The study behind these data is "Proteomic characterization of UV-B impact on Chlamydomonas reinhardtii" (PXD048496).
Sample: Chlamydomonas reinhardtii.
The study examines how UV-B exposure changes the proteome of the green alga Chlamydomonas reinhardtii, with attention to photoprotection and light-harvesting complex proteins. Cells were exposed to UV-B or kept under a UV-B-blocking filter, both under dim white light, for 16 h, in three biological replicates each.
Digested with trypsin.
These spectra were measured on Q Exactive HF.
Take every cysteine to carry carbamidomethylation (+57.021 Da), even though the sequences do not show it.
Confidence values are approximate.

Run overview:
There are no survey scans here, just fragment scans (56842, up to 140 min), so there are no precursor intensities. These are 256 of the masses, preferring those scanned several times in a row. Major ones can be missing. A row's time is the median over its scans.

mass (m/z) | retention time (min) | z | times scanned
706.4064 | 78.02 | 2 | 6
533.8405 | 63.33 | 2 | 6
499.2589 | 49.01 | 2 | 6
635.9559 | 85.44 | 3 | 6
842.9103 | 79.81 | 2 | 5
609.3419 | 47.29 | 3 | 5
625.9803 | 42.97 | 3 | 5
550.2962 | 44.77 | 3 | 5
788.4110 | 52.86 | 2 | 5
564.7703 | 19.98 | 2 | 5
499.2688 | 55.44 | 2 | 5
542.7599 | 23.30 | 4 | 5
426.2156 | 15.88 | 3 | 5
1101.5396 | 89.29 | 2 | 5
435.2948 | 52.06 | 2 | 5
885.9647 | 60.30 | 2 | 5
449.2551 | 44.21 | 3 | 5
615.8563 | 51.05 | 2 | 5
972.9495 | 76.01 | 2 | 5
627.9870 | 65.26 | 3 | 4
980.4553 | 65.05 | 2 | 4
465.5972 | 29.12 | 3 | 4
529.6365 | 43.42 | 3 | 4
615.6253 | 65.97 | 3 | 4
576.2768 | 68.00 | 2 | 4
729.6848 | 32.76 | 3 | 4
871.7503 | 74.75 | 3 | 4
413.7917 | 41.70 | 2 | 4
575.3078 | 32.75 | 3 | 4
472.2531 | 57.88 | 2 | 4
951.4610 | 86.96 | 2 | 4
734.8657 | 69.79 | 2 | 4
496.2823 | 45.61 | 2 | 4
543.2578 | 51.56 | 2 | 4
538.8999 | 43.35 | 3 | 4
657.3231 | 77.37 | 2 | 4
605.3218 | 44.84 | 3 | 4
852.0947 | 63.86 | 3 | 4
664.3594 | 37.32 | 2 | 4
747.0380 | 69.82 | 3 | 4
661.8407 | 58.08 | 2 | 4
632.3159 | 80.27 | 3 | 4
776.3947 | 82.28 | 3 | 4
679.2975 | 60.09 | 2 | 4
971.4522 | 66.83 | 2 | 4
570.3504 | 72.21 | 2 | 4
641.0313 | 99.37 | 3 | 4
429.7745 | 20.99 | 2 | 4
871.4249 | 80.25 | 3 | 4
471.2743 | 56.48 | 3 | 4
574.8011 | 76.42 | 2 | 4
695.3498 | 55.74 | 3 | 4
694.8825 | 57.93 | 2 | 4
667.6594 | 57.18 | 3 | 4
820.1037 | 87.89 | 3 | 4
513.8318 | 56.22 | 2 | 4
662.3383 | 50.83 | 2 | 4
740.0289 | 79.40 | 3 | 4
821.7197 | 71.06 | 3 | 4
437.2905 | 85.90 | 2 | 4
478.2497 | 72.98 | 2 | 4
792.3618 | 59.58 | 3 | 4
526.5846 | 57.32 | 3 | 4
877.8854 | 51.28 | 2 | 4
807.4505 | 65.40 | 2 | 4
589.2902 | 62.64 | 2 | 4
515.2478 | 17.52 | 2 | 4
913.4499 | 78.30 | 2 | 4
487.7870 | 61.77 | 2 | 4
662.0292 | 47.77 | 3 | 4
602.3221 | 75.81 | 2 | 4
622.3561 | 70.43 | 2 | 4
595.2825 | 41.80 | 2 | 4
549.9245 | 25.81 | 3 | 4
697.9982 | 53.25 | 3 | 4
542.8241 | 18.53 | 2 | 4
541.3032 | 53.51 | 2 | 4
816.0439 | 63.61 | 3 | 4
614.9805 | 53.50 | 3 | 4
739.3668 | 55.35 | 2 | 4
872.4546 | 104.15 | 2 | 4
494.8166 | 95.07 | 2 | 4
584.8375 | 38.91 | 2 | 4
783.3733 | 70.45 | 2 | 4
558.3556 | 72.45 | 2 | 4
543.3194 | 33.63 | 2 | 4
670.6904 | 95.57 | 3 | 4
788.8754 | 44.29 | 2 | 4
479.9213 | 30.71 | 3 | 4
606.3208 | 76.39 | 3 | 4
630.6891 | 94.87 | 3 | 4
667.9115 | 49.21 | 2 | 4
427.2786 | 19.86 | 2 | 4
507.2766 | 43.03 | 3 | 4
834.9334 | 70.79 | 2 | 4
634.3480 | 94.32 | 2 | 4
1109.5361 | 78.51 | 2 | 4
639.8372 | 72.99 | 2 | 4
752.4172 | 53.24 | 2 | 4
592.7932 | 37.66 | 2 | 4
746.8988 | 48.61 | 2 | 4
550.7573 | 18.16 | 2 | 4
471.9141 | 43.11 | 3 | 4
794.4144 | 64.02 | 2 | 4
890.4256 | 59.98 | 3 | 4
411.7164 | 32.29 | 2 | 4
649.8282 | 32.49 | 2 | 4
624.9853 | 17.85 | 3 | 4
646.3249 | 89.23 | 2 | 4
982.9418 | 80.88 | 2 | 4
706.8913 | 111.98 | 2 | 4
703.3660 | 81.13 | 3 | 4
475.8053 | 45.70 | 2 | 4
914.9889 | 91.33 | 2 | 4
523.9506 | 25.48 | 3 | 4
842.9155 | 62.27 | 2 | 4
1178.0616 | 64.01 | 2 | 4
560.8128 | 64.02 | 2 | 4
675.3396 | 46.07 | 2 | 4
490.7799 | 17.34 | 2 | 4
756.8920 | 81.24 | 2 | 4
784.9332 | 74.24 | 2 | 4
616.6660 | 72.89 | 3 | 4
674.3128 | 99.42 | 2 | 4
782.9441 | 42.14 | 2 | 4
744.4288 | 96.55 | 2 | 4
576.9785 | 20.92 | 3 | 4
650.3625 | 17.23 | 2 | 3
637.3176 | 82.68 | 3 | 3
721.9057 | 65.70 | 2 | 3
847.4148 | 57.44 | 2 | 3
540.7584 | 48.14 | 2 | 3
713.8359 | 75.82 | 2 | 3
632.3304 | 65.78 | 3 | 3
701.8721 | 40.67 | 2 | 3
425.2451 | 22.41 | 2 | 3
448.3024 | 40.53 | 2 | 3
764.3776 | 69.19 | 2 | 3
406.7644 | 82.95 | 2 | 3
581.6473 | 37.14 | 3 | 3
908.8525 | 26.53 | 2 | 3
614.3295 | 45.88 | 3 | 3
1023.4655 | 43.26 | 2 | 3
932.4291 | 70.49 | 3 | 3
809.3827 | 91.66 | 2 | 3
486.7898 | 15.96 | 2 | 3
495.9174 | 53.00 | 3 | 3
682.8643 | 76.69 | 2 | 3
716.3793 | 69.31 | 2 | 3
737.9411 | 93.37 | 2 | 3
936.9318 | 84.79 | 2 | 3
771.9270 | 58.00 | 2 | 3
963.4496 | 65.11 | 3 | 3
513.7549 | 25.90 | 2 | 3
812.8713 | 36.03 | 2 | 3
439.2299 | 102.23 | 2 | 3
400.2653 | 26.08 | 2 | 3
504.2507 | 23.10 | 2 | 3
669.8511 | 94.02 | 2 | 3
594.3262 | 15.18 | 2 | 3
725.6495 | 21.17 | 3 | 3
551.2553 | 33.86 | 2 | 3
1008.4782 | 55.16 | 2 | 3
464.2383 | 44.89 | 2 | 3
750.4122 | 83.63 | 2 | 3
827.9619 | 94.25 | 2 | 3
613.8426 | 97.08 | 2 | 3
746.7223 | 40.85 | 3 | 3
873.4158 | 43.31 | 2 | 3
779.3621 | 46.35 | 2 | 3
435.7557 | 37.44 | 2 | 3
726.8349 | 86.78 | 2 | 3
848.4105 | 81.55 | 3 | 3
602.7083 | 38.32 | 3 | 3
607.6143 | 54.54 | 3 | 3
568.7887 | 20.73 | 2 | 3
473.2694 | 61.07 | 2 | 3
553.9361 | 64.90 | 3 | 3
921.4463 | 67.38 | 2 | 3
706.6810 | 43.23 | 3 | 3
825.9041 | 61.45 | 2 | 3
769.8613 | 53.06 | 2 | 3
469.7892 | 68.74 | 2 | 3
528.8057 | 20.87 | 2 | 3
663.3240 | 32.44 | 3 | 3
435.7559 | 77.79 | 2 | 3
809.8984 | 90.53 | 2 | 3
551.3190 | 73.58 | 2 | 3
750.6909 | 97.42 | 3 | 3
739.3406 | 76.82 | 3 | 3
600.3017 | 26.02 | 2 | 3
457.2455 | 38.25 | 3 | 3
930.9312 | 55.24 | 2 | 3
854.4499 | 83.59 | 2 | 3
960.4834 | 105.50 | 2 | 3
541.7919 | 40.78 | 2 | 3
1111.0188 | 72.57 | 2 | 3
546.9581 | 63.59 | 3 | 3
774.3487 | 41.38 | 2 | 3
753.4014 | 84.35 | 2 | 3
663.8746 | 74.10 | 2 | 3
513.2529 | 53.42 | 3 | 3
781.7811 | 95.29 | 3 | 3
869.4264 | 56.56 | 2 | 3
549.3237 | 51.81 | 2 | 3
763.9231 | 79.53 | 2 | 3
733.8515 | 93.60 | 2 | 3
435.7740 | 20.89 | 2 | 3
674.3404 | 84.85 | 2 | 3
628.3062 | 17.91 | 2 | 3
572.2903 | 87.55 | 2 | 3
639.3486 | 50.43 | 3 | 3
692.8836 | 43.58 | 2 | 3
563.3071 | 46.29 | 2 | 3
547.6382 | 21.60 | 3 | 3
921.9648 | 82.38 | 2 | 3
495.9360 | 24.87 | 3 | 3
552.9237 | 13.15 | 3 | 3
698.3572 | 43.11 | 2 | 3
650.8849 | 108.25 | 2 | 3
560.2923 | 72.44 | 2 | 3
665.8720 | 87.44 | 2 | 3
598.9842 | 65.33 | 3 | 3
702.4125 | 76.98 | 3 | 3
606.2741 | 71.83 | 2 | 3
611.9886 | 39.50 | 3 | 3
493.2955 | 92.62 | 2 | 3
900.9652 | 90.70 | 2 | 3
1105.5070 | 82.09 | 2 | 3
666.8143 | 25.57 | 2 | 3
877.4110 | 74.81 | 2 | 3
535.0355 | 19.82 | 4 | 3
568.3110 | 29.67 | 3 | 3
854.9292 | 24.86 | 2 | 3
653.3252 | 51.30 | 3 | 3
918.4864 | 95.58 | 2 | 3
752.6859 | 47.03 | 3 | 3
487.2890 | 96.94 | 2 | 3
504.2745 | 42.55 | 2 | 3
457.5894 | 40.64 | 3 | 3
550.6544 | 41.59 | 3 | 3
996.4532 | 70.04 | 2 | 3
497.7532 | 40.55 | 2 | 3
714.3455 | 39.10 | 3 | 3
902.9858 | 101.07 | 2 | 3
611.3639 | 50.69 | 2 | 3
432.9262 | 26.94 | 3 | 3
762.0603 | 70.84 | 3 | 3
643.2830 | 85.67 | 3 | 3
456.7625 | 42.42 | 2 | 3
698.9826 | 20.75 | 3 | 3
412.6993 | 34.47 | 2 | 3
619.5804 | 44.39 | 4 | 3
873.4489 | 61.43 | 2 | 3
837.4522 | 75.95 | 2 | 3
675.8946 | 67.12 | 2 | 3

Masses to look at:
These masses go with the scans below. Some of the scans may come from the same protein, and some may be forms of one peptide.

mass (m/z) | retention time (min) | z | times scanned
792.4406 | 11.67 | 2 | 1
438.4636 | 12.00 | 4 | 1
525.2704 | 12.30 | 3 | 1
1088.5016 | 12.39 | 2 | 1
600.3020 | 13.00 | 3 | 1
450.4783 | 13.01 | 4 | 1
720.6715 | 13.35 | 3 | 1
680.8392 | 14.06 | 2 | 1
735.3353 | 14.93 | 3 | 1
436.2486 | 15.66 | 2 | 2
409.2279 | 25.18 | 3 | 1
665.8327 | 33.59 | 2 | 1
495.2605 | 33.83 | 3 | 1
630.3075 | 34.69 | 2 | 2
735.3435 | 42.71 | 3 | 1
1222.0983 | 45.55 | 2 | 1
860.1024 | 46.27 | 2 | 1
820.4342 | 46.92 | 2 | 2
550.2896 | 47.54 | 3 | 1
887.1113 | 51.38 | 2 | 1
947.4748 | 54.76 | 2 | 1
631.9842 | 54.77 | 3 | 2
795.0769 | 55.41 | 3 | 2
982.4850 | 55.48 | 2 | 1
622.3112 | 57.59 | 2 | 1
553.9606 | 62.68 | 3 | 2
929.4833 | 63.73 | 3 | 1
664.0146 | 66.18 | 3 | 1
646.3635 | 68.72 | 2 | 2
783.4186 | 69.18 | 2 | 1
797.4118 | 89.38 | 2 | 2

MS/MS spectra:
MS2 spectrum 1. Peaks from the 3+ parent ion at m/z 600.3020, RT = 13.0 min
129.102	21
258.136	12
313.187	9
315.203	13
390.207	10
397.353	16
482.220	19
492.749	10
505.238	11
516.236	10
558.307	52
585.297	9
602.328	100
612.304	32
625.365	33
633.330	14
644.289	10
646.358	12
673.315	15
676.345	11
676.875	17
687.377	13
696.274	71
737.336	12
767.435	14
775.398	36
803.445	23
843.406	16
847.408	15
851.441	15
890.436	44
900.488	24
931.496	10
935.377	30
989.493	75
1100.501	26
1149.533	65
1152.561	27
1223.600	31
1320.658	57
Likeliest peptide: ILTNAHCVDHYTQVK, 0.90
Peak assignments: 129.102 = y1-H2O+, 633.330 = b6-NH3+, 843.406 = y14++, 890.436 = y7+, 1149.533 = y9+

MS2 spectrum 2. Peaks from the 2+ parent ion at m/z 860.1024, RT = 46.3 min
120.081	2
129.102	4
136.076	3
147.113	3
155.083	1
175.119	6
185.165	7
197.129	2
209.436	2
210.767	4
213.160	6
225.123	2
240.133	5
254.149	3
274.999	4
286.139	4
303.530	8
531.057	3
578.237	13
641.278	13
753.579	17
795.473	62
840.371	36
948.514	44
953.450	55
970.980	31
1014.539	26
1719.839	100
Likeliest peptide: no reliable match

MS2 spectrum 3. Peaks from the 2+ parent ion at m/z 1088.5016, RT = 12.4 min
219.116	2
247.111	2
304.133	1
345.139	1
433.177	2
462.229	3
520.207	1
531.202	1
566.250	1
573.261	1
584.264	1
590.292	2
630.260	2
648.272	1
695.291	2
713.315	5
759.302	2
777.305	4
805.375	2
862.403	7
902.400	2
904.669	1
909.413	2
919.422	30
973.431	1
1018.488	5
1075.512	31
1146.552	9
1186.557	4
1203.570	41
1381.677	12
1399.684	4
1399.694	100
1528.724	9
Likeliest peptide: M(+15.99)VGESQEPVGAGVGGSQQGGSNK, 0.99
Peak assignments: 219.116 = a2+, 247.111 = b2+, 304.133 = b3+, 345.139 = internal-ESQ, 433.177 = b4+, 462.229 = y5+, 520.207 = b5+, 573.261 = y6-NH3+, 584.264 = b6-CH4SO+, 590.292 = y6+, 630.260 = b6-H2O+, 648.272 = b6+, 759.302 = b7-H2O+, 777.305 = b7+, 805.375 = y8+, 862.403 = y9+, 902.400 = y10-NH3+, 919.422 = y10+, 973.431 = b9+, 1018.488 = y11+, 1075.512 = y12+, 1146.552 = y13+, 1186.557 = y14-NH3+, 1203.570 = y14+, 1381.677 = y16-H2O+, 1399.694 = y16+, 1528.724 = y17+

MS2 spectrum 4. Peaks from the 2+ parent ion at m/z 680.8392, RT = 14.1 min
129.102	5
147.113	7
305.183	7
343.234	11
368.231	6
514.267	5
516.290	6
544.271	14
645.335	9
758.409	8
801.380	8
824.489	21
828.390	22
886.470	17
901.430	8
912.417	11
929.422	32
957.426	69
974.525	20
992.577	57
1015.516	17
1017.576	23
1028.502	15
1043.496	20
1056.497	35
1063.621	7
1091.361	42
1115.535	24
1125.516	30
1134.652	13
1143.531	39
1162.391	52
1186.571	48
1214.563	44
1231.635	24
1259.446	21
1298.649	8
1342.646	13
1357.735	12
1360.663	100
Likeliest peptide: ET(+27.99)QGLRDEVSAK, 0.60; alternatively (+27.99)-ETQGLRDEVSAK, 0.25
The fragments leave the site open.
Peak assignments under the best match: 129.102 = y1-H2O+, 147.113 = y1+, 305.183 = y3+, 828.390 = b7+, 957.426 = b8+, 974.525 = y9+, 1028.502 = a9+, 1056.497 = b9+, 1115.535 = a10+, 1125.516 = b10-H2O+, 1143.531 = b10+, 1186.571 = a11+, 1214.563 = b11+, 1231.635 = y11+, 1360.663 = precursor+

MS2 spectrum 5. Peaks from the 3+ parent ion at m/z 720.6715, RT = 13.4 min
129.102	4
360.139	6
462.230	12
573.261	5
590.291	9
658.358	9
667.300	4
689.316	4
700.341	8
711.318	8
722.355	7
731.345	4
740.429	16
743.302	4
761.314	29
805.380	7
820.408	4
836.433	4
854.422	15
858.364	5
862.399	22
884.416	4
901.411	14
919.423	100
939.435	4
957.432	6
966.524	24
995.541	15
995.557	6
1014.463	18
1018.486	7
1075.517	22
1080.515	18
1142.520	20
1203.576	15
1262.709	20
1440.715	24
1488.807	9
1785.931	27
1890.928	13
Compared with scan 3, the neutral mass is about 16.00 Da lighter. The peaks in common include that scan's y5+, y6+, y8+, y9+, y10+, y11+, y12+ and y14+. Moved by the same mass: that scan's b7+ to 761.314, b9+ to 957.432.
Likeliest peptide: MVGESQEPVGAGVGGSQQGGSNK, 0.99
Peak assignments: 129.102 = y1-H2O+, 462.230 = y5+, 573.261 = y6-NH3+, 590.291 = y6+, 700.341 = y16++, 743.302 = b7-H2O+, 761.314 = b7+, 805.380 = y8+, 858.364 = b8+, 862.399 = y9+, 901.411 = y10-H2O+, 919.423 = y10+, 939.435 = b9-H2O+, 957.432 = b9+, 1014.463 = b10+, 1018.486 = y11+, 1075.517 = y12+, 1142.520 = b12+, 1203.576 = y14+

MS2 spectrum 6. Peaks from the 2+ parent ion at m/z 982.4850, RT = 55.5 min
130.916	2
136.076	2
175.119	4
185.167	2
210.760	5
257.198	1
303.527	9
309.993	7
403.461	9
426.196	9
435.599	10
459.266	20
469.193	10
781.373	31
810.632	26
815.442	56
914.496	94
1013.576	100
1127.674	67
Likeliest peptide: YTDEEAELVVLQDGVQR, 0.90
Peak assignments: 136.076 = immonium Y, 175.119 = y1+, 459.266 = y4+, 815.442 = y7+, 914.496 = y8+, 1013.576 = y9+

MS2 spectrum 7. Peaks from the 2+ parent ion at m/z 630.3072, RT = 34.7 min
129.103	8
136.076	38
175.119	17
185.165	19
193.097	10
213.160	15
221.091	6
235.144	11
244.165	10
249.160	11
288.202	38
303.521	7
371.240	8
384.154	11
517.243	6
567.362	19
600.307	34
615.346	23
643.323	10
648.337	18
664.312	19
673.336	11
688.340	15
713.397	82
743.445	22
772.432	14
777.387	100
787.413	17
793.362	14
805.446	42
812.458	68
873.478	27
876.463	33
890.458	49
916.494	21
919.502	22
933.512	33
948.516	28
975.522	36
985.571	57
Likeliest peptide: GYYVLNDM(+15.99)LR, 0.99
Peak assignments: 136.076 = immonium Y, 175.119 = y1+, 193.097 = a2+, 221.091 = b2+, 288.202 = y2+, 371.240 = y3-CH4SO+, 384.154 = b3+, 600.307 = y5-CH4SO+, 664.312 = y5+, 713.397 = y6-CH4SO+, 777.387 = y6+, 812.458 = y7-CH4SO+, 876.463 = y7+, 975.522 = y8-CH4SO+

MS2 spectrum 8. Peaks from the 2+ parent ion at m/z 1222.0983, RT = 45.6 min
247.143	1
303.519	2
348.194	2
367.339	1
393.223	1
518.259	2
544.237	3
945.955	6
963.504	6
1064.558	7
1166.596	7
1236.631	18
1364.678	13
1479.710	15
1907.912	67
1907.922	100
Likeliest peptide: FVTSTPPAYDQATTNTNQLAFR, 0.90
Peak assignments: 247.143 = b2+, 348.194 = b3+, 393.223 = y3+, 518.259 = b5-H2O+, 544.237 = internal-PPAYD, 945.955 = y17-NH3++, 963.504 = y8+, 1064.558 = y9+, 1236.631 = y11+, 1364.678 = y12+, 1479.710 = y13+, 1907.922 = y17+

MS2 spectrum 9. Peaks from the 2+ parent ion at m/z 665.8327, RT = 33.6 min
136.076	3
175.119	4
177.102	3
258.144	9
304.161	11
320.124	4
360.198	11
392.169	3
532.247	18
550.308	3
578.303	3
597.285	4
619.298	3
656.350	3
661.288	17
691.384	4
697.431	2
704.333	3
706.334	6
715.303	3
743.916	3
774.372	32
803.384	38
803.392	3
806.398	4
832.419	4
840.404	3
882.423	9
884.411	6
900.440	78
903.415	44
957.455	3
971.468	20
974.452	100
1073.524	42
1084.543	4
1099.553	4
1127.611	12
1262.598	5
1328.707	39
Likeliest peptide: SGIVAELEGDGGAR, 0.99
Peak assignments: 175.119 = y1+, 258.144 = b3+, 360.198 = y4+, 532.247 = y6+, 661.288 = y7+, 774.372 = y8+, 903.415 = y9+, 971.468 = b10+, 974.452 = y10+, 1073.524 = y11+
Probably co-isolated: GFDAGANVYQAPPSSLDER/3 at m/z 665.31, with 304.161 = y2+, 320.124 = b3+, 706.334 = y6+, 803.384 = y7+, 900.440 = y8+, 1262.598 = y11+

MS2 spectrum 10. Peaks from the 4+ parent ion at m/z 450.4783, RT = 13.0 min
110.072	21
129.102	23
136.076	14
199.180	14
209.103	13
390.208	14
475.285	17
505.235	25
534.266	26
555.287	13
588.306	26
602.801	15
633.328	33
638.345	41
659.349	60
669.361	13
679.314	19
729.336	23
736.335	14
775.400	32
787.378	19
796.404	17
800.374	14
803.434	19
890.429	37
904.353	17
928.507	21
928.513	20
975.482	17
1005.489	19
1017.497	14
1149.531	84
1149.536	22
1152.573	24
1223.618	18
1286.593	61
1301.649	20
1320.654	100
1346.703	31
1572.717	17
Likeliest peptide: ILTNAHCVDHYTQVK, 0.99
Peak assignments: 110.072 = immonium H, 129.102 = y1-H2O+, 136.076 = immonium Y, 199.180 = a2+, 475.285 = y4+, 633.328 = b6-NH3+, 638.345 = y5+, 679.314 = y11++, 736.335 = y12++, 775.400 = y6+, 890.429 = y7+, 1149.536 = y9+, 1286.593 = y10+, 1572.717 = y13+

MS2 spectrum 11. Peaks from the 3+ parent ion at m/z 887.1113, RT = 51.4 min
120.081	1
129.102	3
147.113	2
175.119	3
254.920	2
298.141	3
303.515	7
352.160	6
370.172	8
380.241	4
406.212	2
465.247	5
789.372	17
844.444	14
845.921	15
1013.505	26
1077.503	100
Likeliest peptide: unassigned

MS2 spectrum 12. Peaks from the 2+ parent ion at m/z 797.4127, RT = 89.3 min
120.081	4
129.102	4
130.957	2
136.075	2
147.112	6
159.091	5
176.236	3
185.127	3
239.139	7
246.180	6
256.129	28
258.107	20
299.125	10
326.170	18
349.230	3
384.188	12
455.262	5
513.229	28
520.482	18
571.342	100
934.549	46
Likeliest peptide: (+27.99)-GGLQEFYTVPDIVK, 0.40
Peak assignments: 120.081 = immonium F, 129.102 = y1-H2O+, 136.075 = immonium Y, 147.112 = y1+, 246.180 = y2+, 256.129 = b3+, 258.107 = internal-QE, 326.170 = internal-PDI, 384.188 = b4+, 513.229 = b5+, 571.342 = y5+

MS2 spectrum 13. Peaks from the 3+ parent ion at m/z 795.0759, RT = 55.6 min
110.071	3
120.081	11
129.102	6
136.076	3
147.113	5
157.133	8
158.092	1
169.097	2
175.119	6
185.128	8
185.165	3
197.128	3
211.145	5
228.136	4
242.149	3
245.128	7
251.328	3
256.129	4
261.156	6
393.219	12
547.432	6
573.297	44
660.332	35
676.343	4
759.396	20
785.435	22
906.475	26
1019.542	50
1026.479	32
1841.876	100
Likeliest peptide: AIFPLGGNAANNHSIFVSPNTNK, 0.90
Peak assignments: 110.071 = immonium H, 120.081 = immonium F, 129.102 = y1-H2O+, 147.113 = y1+, 157.133 = a2+, 185.128 = b2+, 211.145 = internal-PL, 228.136 = internal-LGG, 245.128 = internal-FP, 261.156 = y2+, 573.297 = y5+, 660.332 = y6+, 759.396 = y7+, 906.475 = y8+, 1019.542 = y9+, 1841.876 = y18+

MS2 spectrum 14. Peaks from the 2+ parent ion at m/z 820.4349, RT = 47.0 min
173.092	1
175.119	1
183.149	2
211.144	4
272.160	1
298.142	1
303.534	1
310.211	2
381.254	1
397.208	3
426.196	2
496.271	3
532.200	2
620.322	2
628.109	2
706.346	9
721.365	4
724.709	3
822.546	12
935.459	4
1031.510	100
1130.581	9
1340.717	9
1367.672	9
Likeliest peptide: ADIPIVPLDGSGGSSVR, 0.90
Peak assignments: 175.119 = y1+, 183.149 = internal-IP-CO, 211.144 = internal-IP, 272.160 = a3+, 310.211 = internal-PIV, 397.208 = b4+, 706.346 = y8+, 1031.510 = y11+, 1130.581 = y12+, 1340.717 = y14+

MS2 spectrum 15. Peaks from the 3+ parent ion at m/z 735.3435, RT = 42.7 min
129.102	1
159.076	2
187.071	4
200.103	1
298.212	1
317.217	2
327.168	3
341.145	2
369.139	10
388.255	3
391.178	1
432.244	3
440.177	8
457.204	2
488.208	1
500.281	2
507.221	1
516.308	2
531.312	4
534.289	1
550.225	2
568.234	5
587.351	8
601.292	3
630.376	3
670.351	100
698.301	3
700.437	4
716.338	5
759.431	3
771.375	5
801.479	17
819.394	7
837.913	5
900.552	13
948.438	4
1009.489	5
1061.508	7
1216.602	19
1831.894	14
Likeliest peptide: DAGESAAEEKEEAQEVVDGLK, 0.90
Peak assignments: 129.102 = y1-H2O+, 159.076 = a2+, 187.071 = b2+, 317.217 = y3+, 432.244 = y4+, 531.312 = y5+, 550.225 = b11-H2O++, 630.376 = y6+, 759.431 = y7+, 1009.489 = y19++, 1216.602 = y11+, 1831.894 = y17+

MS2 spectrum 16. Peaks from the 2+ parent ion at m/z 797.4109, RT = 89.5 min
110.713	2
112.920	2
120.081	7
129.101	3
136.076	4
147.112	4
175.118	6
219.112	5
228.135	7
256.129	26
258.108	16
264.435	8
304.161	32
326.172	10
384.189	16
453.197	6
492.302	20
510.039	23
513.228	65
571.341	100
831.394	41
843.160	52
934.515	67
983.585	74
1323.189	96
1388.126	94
Likeliest peptide: (+27.99)-GGLQEFYTVPDIVK, 0.40
Peak assignments: 120.081 = immonium F, 129.101 = y1-H2O+, 136.076 = immonium Y, 147.112 = y1+, 228.135 = a3+, 256.129 = b3+, 326.172 = internal-PDI, 384.189 = b4+, 513.228 = b5+, 571.341 = y5+, 934.515 = y8+

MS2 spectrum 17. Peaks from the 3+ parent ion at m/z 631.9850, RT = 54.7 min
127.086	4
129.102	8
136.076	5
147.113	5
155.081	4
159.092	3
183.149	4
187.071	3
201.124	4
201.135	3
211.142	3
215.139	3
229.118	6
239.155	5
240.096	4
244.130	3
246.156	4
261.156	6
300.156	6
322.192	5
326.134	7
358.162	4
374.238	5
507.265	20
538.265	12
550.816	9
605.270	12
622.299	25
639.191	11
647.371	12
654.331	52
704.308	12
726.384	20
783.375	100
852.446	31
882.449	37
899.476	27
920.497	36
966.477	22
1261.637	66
Likeliest peptide: EAQNLTVQQVEFFNAR, 0.90
Peak assignments: 201.124 = internal-TV, 215.139 = internal-LT, 229.118 = internal-VE, 246.156 = y2+, 507.265 = y4+, 538.265 = b5-H2O+, 654.331 = y5+, 726.384 = y12++, 783.375 = y6+, 882.449 = y7+

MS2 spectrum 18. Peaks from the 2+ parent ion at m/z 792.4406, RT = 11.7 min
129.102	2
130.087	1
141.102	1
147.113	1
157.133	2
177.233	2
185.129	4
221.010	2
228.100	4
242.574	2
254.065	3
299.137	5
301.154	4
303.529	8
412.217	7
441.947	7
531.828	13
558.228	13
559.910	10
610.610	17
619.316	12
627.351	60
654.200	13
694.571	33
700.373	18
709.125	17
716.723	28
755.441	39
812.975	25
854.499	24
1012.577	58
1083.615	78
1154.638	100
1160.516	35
Likeliest peptide: LASSAAASAVKPNTPAK, 0.99
Peak assignments: 129.102 = y1-H2O+, 130.087 = y1-NH3+, 147.113 = y1+, 157.133 = a2+, 185.129 = b2+, 412.217 = b5-H2O+, 627.351 = y6+, 700.373 = y15++, 755.441 = y7+, 854.499 = y8+, 1012.577 = y10+, 1083.615 = y11+, 1154.638 = y12+

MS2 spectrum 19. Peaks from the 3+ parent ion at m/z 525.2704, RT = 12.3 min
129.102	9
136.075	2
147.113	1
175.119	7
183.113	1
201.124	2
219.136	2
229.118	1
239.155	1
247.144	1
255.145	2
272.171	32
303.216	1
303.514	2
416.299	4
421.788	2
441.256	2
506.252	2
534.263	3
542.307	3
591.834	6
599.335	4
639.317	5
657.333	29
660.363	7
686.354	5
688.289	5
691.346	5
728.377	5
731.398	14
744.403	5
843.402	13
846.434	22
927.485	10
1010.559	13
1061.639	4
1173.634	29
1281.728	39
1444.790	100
Likeliest peptide: GRGGLTDADAEDLKR, 0.99
Peak assignments: 175.119 = y1+, 303.216 = y2+, 416.299 = y3+, 441.256 = b5+, 542.307 = b6+, 639.317 = b7-H2O+, 657.333 = b7+, 660.363 = y5+, 691.346 = b14-H2O++, 728.377 = b8+, 731.398 = y6+, 843.402 = b9+, 846.434 = y7+

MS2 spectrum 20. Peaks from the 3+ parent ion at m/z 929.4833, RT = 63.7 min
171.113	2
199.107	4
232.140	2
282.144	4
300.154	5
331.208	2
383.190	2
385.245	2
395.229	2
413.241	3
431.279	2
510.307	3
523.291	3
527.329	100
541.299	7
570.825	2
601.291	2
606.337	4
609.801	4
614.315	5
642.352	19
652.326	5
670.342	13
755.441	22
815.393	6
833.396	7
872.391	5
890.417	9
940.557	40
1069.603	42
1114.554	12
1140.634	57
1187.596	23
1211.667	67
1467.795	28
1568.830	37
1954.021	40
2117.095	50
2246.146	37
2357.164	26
Likeliest peptide: TPTLQEYGTNLTQQAAEGKLDPVVGR, 0.99
Peak assignments: 171.113 = a2+, 199.107 = b2+, 232.140 = y2+, 282.144 = b3-H2O+, 300.154 = b3+, 331.208 = y3+, 385.245 = a4+, 395.229 = b4-H2O+, 413.241 = b4+, 510.307 = y5-NH3+, 523.291 = b5-H2O+, 527.329 = y5+, 541.299 = b5+, 570.825 = y11++, 606.337 = y12++, 642.352 = y6+, 652.326 = b6-H2O+, 670.342 = b6+, 755.441 = y7+, 815.393 = b7-H2O+, 833.396 = b7+, 890.417 = b8+, 940.557 = y9+, 1069.603 = y10+, 1114.554 = y21-H2O++, 1140.634 = y11+, 1187.596 = y22++, 1211.667 = y12+, 1467.795 = y14+, 1568.830 = y15+, 1954.021 = y19+, 2117.095 = y20+, 2246.146 = y21+, 2357.164 = b22+

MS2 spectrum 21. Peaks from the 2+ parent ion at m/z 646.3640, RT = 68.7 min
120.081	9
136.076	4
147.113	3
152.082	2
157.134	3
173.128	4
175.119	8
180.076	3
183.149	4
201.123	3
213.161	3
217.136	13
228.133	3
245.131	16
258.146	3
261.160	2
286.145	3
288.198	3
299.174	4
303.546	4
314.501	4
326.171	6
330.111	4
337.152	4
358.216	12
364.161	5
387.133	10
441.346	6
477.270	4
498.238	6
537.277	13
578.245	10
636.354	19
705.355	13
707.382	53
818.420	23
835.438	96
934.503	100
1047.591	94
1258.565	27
Likeliest peptide: MLLVQAVSQFR, 0.99
Peak assignments: 120.081 = immonium F, 175.119 = y1+, 213.161 = internal-LV, 217.136 = a2+, 228.133 = internal-VQ, 245.131 = b2+, 258.146 = internal-AVS, 358.216 = b3+, 537.277 = y4+, 707.382 = y6+, 818.420 = y7-NH3+, 835.438 = y7+, 934.503 = y8+, 1047.591 = y9+

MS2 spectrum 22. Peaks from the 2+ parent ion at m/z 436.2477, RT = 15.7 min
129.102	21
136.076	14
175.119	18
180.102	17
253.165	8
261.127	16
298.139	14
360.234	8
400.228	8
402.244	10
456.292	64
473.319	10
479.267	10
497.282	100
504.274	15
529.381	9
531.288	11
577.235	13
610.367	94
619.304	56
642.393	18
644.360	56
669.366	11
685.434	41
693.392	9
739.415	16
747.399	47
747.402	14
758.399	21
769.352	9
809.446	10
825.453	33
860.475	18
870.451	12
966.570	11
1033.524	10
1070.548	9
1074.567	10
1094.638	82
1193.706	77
Likeliest peptide: INPTDLAK, 0.80; alternatively LM(+15.99)LPPGAR selected as M+1, 0.15
The evidence is split between these peptides.
Peak assignments under the best match: 129.102 = y1-H2O+, 644.360 = y6+, 758.399 = y7+

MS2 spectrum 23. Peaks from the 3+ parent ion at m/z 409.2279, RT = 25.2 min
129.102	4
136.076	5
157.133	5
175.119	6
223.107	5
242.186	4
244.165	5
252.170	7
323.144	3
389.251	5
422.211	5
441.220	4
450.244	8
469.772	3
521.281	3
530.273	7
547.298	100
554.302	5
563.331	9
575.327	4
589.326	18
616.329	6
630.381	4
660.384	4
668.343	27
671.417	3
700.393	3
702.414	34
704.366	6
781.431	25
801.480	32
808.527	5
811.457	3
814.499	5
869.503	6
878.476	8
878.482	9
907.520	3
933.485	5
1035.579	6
Likeliest peptide: AIYPLNLHER, 0.99
Peak assignments: 136.076 = immonium Y, 157.133 = a2+, 175.119 = y1+, 441.220 = y3+, 521.281 = y8++, 554.302 = y4+, 575.327 = internal-PLNLH, 668.343 = y5+, 781.431 = y6+, 878.482 = y7+

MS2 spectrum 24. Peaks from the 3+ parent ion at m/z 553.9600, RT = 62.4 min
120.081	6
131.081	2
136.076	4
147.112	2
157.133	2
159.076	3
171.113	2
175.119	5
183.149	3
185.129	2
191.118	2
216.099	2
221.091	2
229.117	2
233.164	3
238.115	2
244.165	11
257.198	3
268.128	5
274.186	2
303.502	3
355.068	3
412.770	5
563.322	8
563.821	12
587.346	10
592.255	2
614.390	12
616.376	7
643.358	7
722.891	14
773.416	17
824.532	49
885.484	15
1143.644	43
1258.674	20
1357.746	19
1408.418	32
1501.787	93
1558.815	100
Likeliest peptide: TGGSVDQLLEEVTRR, 0.99
Peak assignments: 131.081 = a2+, 159.076 = b2+, 175.119 = y1+, 216.099 = b3+, 229.117 = internal-EV, 563.322 = y9-H2O++, 563.821 = y9-NH3++, 643.358 = y5-NH3+, 722.891 = y12++, 885.484 = y7-NH3+, 1143.644 = y9+, 1258.674 = y10+, 1357.746 = y11+, 1501.787 = y13+, 1558.815 = y14+

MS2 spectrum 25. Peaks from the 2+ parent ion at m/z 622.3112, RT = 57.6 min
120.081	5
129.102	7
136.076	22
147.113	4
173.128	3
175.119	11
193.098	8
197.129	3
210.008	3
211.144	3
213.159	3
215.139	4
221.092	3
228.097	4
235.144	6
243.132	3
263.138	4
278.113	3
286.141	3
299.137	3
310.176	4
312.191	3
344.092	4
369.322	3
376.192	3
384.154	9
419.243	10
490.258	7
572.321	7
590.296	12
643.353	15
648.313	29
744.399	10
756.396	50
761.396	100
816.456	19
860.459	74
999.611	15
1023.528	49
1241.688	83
Relative to scan 7, this peptide measures about 15.99 Da lighter. The peaks in common include scan 7's b2+, b3+ and y1+. Shifted by that mass: that scan's y5+ to 648.313, y6+ to 761.396, y7+ to 860.459.
Likeliest peptide: GYYVLNDMLR, 0.99
Peak assignments: 136.076 = immonium Y, 175.119 = y1+, 193.098 = a2+, 213.159 = internal-VL, 221.092 = b2+, 235.144 = internal-YV-CO, 263.138 = internal-YV, 384.154 = b3+, 419.243 = y3+, 648.313 = y5+, 761.396 = y6+, 860.459 = y7+, 1023.528 = y8+

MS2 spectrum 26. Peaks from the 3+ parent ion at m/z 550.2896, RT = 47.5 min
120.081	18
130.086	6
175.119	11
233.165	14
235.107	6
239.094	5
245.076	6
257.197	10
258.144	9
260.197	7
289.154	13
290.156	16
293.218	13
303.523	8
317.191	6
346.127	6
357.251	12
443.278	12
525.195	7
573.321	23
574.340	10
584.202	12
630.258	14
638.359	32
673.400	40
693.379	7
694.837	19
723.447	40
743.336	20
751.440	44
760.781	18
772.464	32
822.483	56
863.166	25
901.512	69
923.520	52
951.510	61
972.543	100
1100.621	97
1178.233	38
Likeliest peptide: LFDETAAEVVKEAAR, 0.99
Peak assignments: 120.081 = immonium F, 175.119 = y1+, 233.165 = a2+, 317.191 = y3+, 346.127 = internal-DET, 574.340 = y5+, 673.400 = y6+, 772.464 = y7+, 901.512 = y8+, 972.543 = y9+

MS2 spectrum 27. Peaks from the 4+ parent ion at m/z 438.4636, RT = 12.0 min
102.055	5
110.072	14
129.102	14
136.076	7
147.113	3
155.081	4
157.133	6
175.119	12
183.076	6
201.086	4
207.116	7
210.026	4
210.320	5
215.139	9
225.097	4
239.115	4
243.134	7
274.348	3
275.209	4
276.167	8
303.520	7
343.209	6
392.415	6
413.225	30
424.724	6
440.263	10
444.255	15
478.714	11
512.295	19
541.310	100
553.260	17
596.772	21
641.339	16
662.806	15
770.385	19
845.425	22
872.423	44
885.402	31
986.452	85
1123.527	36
Likeliest peptide: IEALNSHTDEEVHTR, 0.99
Peak assignments: 102.055 = immonium E, 110.072 = immonium H, 175.119 = y1+, 183.076 = internal-EA-H2O, 201.086 = internal-EA, 207.116 = y3++, 215.139 = a2+, 225.097 = internal-SH, 239.115 = internal-HT, 243.134 = b2+, 276.167 = y2+, 413.225 = y3+, 424.724 = b8-H2O++, 512.295 = y4+, 553.260 = y9-H2O++, 596.772 = y10-H2O++, 641.339 = y5+, 662.806 = y11++, 770.385 = y6+, 885.402 = y7+, 986.452 = y8+, 1123.527 = y9+

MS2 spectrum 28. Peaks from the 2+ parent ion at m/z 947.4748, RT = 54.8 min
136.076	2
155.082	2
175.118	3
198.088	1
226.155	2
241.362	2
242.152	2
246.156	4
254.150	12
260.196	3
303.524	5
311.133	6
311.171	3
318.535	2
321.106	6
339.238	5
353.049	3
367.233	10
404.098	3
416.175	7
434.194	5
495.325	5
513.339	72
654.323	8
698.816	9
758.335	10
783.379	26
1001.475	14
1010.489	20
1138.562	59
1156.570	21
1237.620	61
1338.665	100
Likeliest peptide: EAQNLTVQQVEFFNAR, 0.90
Peak assignments: 175.118 = y1+, 246.156 = y2+, 311.133 = b3-H2O+, 783.379 = y6+, 1010.489 = y8+, 1138.562 = y9+, 1237.620 = y10+, 1338.665 = y11+

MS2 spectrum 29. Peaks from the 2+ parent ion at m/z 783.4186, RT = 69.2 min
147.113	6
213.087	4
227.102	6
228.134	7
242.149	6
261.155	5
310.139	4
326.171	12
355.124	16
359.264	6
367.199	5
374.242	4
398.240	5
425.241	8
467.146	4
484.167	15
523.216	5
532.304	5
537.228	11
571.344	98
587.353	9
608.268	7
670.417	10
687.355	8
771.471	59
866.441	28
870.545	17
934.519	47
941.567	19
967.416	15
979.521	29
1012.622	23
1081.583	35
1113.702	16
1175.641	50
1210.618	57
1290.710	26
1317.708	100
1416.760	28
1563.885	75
Likeliest peptide: GGLQEFYTVPDIVK, 0.90
Peak assignments: 147.113 = y1+, 228.134 = b3+, 326.171 = internal-PDI, 359.264 = y3+, 425.241 = internal-VPDI, 532.304 = y9-H2O++, 571.344 = y5+, 670.417 = y6+, 771.471 = y7+, 934.519 = y8+, 1081.583 = y9+, 1210.618 = y10+

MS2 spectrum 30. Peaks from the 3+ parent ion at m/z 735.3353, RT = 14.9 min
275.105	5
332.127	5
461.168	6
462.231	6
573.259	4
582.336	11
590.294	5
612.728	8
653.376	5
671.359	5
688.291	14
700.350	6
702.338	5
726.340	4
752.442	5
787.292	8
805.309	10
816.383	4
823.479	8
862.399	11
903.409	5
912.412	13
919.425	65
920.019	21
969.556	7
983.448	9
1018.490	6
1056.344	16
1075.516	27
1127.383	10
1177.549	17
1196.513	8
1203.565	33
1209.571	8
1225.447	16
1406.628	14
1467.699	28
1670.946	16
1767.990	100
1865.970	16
Relative to scan 3, the neutral mass is about 28.00 Da heavier. The peaks in common include that scan's y5+, y6+, y9+, y10+, y11+, y12+ and y14+. Shifted by that mass: that scan's b2+ to 275.105, b3+ to 332.127, b4+ to 461.168, b7+ to 805.309.
Likeliest peptide: (+27.99)-M(+15.99)VGESQEPVGAGVGGSQQGGSNK, 0.85
Peak assignments: 275.105 = b2+, 332.127 = b3+, 461.168 = b4+, 462.231 = y5+, 573.259 = y6-NH3+, 590.294 = y6+, 700.350 = y16++, 787.292 = b7-H2O+, 805.309 = b7+, 862.399 = y9+, 919.425 = y10+, 1018.490 = y11+, 1075.516 = y12+, 1203.565 = y14+

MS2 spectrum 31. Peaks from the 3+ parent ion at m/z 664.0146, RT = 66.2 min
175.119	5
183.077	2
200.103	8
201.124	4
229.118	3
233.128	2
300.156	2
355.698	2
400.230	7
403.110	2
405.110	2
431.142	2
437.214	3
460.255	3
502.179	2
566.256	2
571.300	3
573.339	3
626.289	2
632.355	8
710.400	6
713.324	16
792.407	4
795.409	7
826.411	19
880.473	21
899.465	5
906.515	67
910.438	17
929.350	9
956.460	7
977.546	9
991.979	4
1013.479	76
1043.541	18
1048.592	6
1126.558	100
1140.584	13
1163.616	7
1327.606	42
Likeliest peptide: DILGLADEDAAPVHIEVGR, 0.99
Peak assignments: 175.119 = y1+, 201.124 = a2+, 229.118 = b2+, 300.156 = internal-LAD, 355.698 = y6++, 431.142 = internal-ADED, 460.255 = y4+, 573.339 = y5+, 710.400 = y6+, 899.465 = b18-H2O++, 906.515 = y8+, 977.546 = y9+, 1013.479 = b10+, 1048.592 = y10+, 1163.616 = y11+
Probably co-isolated: AQLGEIFEFDR/2 at m/z 662.83, with 200.103 = b2+, 437.214 = y3+, 566.256 = y4+, 713.324 = y5+, 826.411 = y6+

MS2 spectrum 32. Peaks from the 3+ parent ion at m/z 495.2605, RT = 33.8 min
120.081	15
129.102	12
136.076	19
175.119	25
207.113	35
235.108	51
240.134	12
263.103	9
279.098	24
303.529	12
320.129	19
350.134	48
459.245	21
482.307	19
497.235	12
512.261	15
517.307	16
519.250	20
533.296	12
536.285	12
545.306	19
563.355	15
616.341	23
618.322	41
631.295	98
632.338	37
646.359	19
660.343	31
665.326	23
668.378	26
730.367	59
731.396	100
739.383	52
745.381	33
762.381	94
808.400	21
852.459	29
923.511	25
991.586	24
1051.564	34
Likeliest peptide: VADFGAAINIAHER, 0.90
Peak assignments: 120.081 = immonium F, 175.119 = y1+, 512.261 = y4+, 739.383 = y6+, 745.381 = b8+, 852.459 = y7+, 923.511 = y8+, 1051.564 = y10+

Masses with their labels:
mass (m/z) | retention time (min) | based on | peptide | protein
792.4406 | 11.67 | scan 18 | LASSAAASAVKPNTPAK | NTF2 domain-containing protein (A0A2K3E1D1)
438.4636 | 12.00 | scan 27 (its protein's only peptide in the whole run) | IEALNSHTDEEVHTR | Importin subunit alpha (A0A2K3E1G3) (rests on one peptide)
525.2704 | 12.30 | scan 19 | GRGGLTDADAEDLKR | Uncharacterized protein (A0A2K3DB95)
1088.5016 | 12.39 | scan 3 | M(+15.99)VGESQEPVGAGVGGSQQGGSNK | Clp R domain-containing protein (A0A2K3CMT5)
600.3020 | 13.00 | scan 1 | ILTNAHCVDHYTQVK | Protease Do-like PDZ domain-containing protein (A0A2K3D0A8)
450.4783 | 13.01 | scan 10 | ILTNAHCVDHYTQVK | Protease Do-like PDZ domain-containing protein (A0A2K3D0A8)
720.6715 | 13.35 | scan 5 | MVGESQEPVGAGVGGSQQGGSNK | Clp R domain-containing protein (A0A2K3CMT5)
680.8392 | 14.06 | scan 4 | ET(+27.99)QGLRDEVSAK (site uncertain) | Uncharacterized protein (A0A2K3DB95)
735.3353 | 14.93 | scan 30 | (+27.99)-M(+15.99)VGESQEPVGAGVGGSQQGGSNK | Clp R domain-containing protein (A0A2K3CMT5)
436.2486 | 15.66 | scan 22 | INPTDLAK (uncertain) | rpoC2, if the peptide is right
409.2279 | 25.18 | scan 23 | AIYPLNLHER | Eukaryotic translation initiation factor 3 subunit L (A0A2K3CNQ0)
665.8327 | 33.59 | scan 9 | SGIVAELEGDGGAR | Eukaryotic translation initiation factor 3 subunit L (A0A2K3CNQ0)
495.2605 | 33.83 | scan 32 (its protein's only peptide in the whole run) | VADFGAAINIAHER | Protein kinase domain-containing protein (A0A2K3DUV0) (rests on one peptide)
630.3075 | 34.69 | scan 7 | GYYVLNDM(+15.99)LR | NTF2 domain-containing protein (A0A2K3E1D1)
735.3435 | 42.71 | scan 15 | DAGESAAEEKEEAQEVVDGLK | GDT1 family protein (A0A2K3E0S4)
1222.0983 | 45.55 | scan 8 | FVTSTPPAYDQATTNTNQLAFR | Eukaryotic translation initiation factor 3 subunit L (A0A2K3CNQ0)
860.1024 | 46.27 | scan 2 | unknown | -
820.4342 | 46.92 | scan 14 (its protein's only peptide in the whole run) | ADIPIVPLDGSGGSSVR | Pirin-like protein (A0A2K3CVS7) (rests on one peptide)
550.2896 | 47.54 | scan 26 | LFDETAAEVVKEAAR | Uncharacterized protein (A0A2K3DB95)
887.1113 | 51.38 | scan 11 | unknown | -
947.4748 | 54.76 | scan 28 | EAQNLTVQQVEFFNAR | rpoC2
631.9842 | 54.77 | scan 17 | EAQNLTVQQVEFFNAR | rpoC2
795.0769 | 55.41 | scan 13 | AIFPLGGNAANNHSIFVSPNTNK | rpoC2
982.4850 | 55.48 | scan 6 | YTDEEAELVVLQDGVQR | Protease Do-like PDZ domain-containing protein (A0A2K3D0A8)
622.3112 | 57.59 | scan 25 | GYYVLNDMLR | NTF2 domain-containing protein (A0A2K3E1D1)
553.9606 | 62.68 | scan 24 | TGGSVDQLLEEVTRR | Uncharacterized protein (A0A2K3DB95)
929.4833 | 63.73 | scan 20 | TPTLQEYGTNLTQQAAEGKLDPVVGR | Clp R domain-containing protein (A0A2K3CMT5)
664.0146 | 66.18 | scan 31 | DILGLADEDAAPVHIEVGR | Uncharacterized protein (A0A2K3DB95)
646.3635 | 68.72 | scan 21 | MLLVQAVSQFR | Uncharacterized protein (A0A2K3DB95)
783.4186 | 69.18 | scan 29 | GGLQEFYTVPDIVK | Eukaryotic translation initiation factor 3 subunit L (A0A2K3CNQ0)
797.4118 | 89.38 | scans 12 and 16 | (+27.99)-GGLQEFYTVPDIVK (only a guess) | Eukaryotic translation initiation factor 3 subunit L (A0A2K3CNQ0), if the peptide is right

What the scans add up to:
- Scans 1, 6 and 10: 2 peptides of Protease Do-like PDZ domain-containing protein (CHLRE_13g579901v5, A0A2K3D0A8). These scans cover residues 185-199 and 432-448 of its 680 residues.
- Scans 3, 5, 20 and 30: 2 peptides of Clp R domain-containing protein (CHLRE_43g760497v5, A0A2K3CMT5). These scans cover residues 214-262 of its 271 residues.
- Scans 4, 19, 21, 24, 26 and 31: 6 peptides of Uncharacterized protein (CHLRE_10g452450v5, A0A2K3DB95). These scans cover residues 214-232, 329-343, 454-465, 525-539, 874-888 and 940-950 of its 1046 residues.
- Scans 7, 18 and 25: 2 peptides of NTF2 domain-containing protein (CHLRE_02g092400v5, A0A2K3E1D1). These scans cover residues 120-129 and 278-294 of its 537 residues.
- Scans 8, 9, 23 and 29: 4 peptides of Eukaryotic translation initiation factor 3 subunit L (CHLRE_17g697450v5, A0A2K3CNQ0). These scans cover residues 2-15, 176-189, 231-240 and 362-383 of its 530 residues. Scans 12 and 16 may belong here too.
- Scans 13, 17 and 28: 2 peptides of DNA-directed RNA polymerase subunit beta'' (rpoC2, Q7PCJ6). These scans cover residues 942-957 and 1849-1871 of its 3120 residues. Scan 22 may belong here too.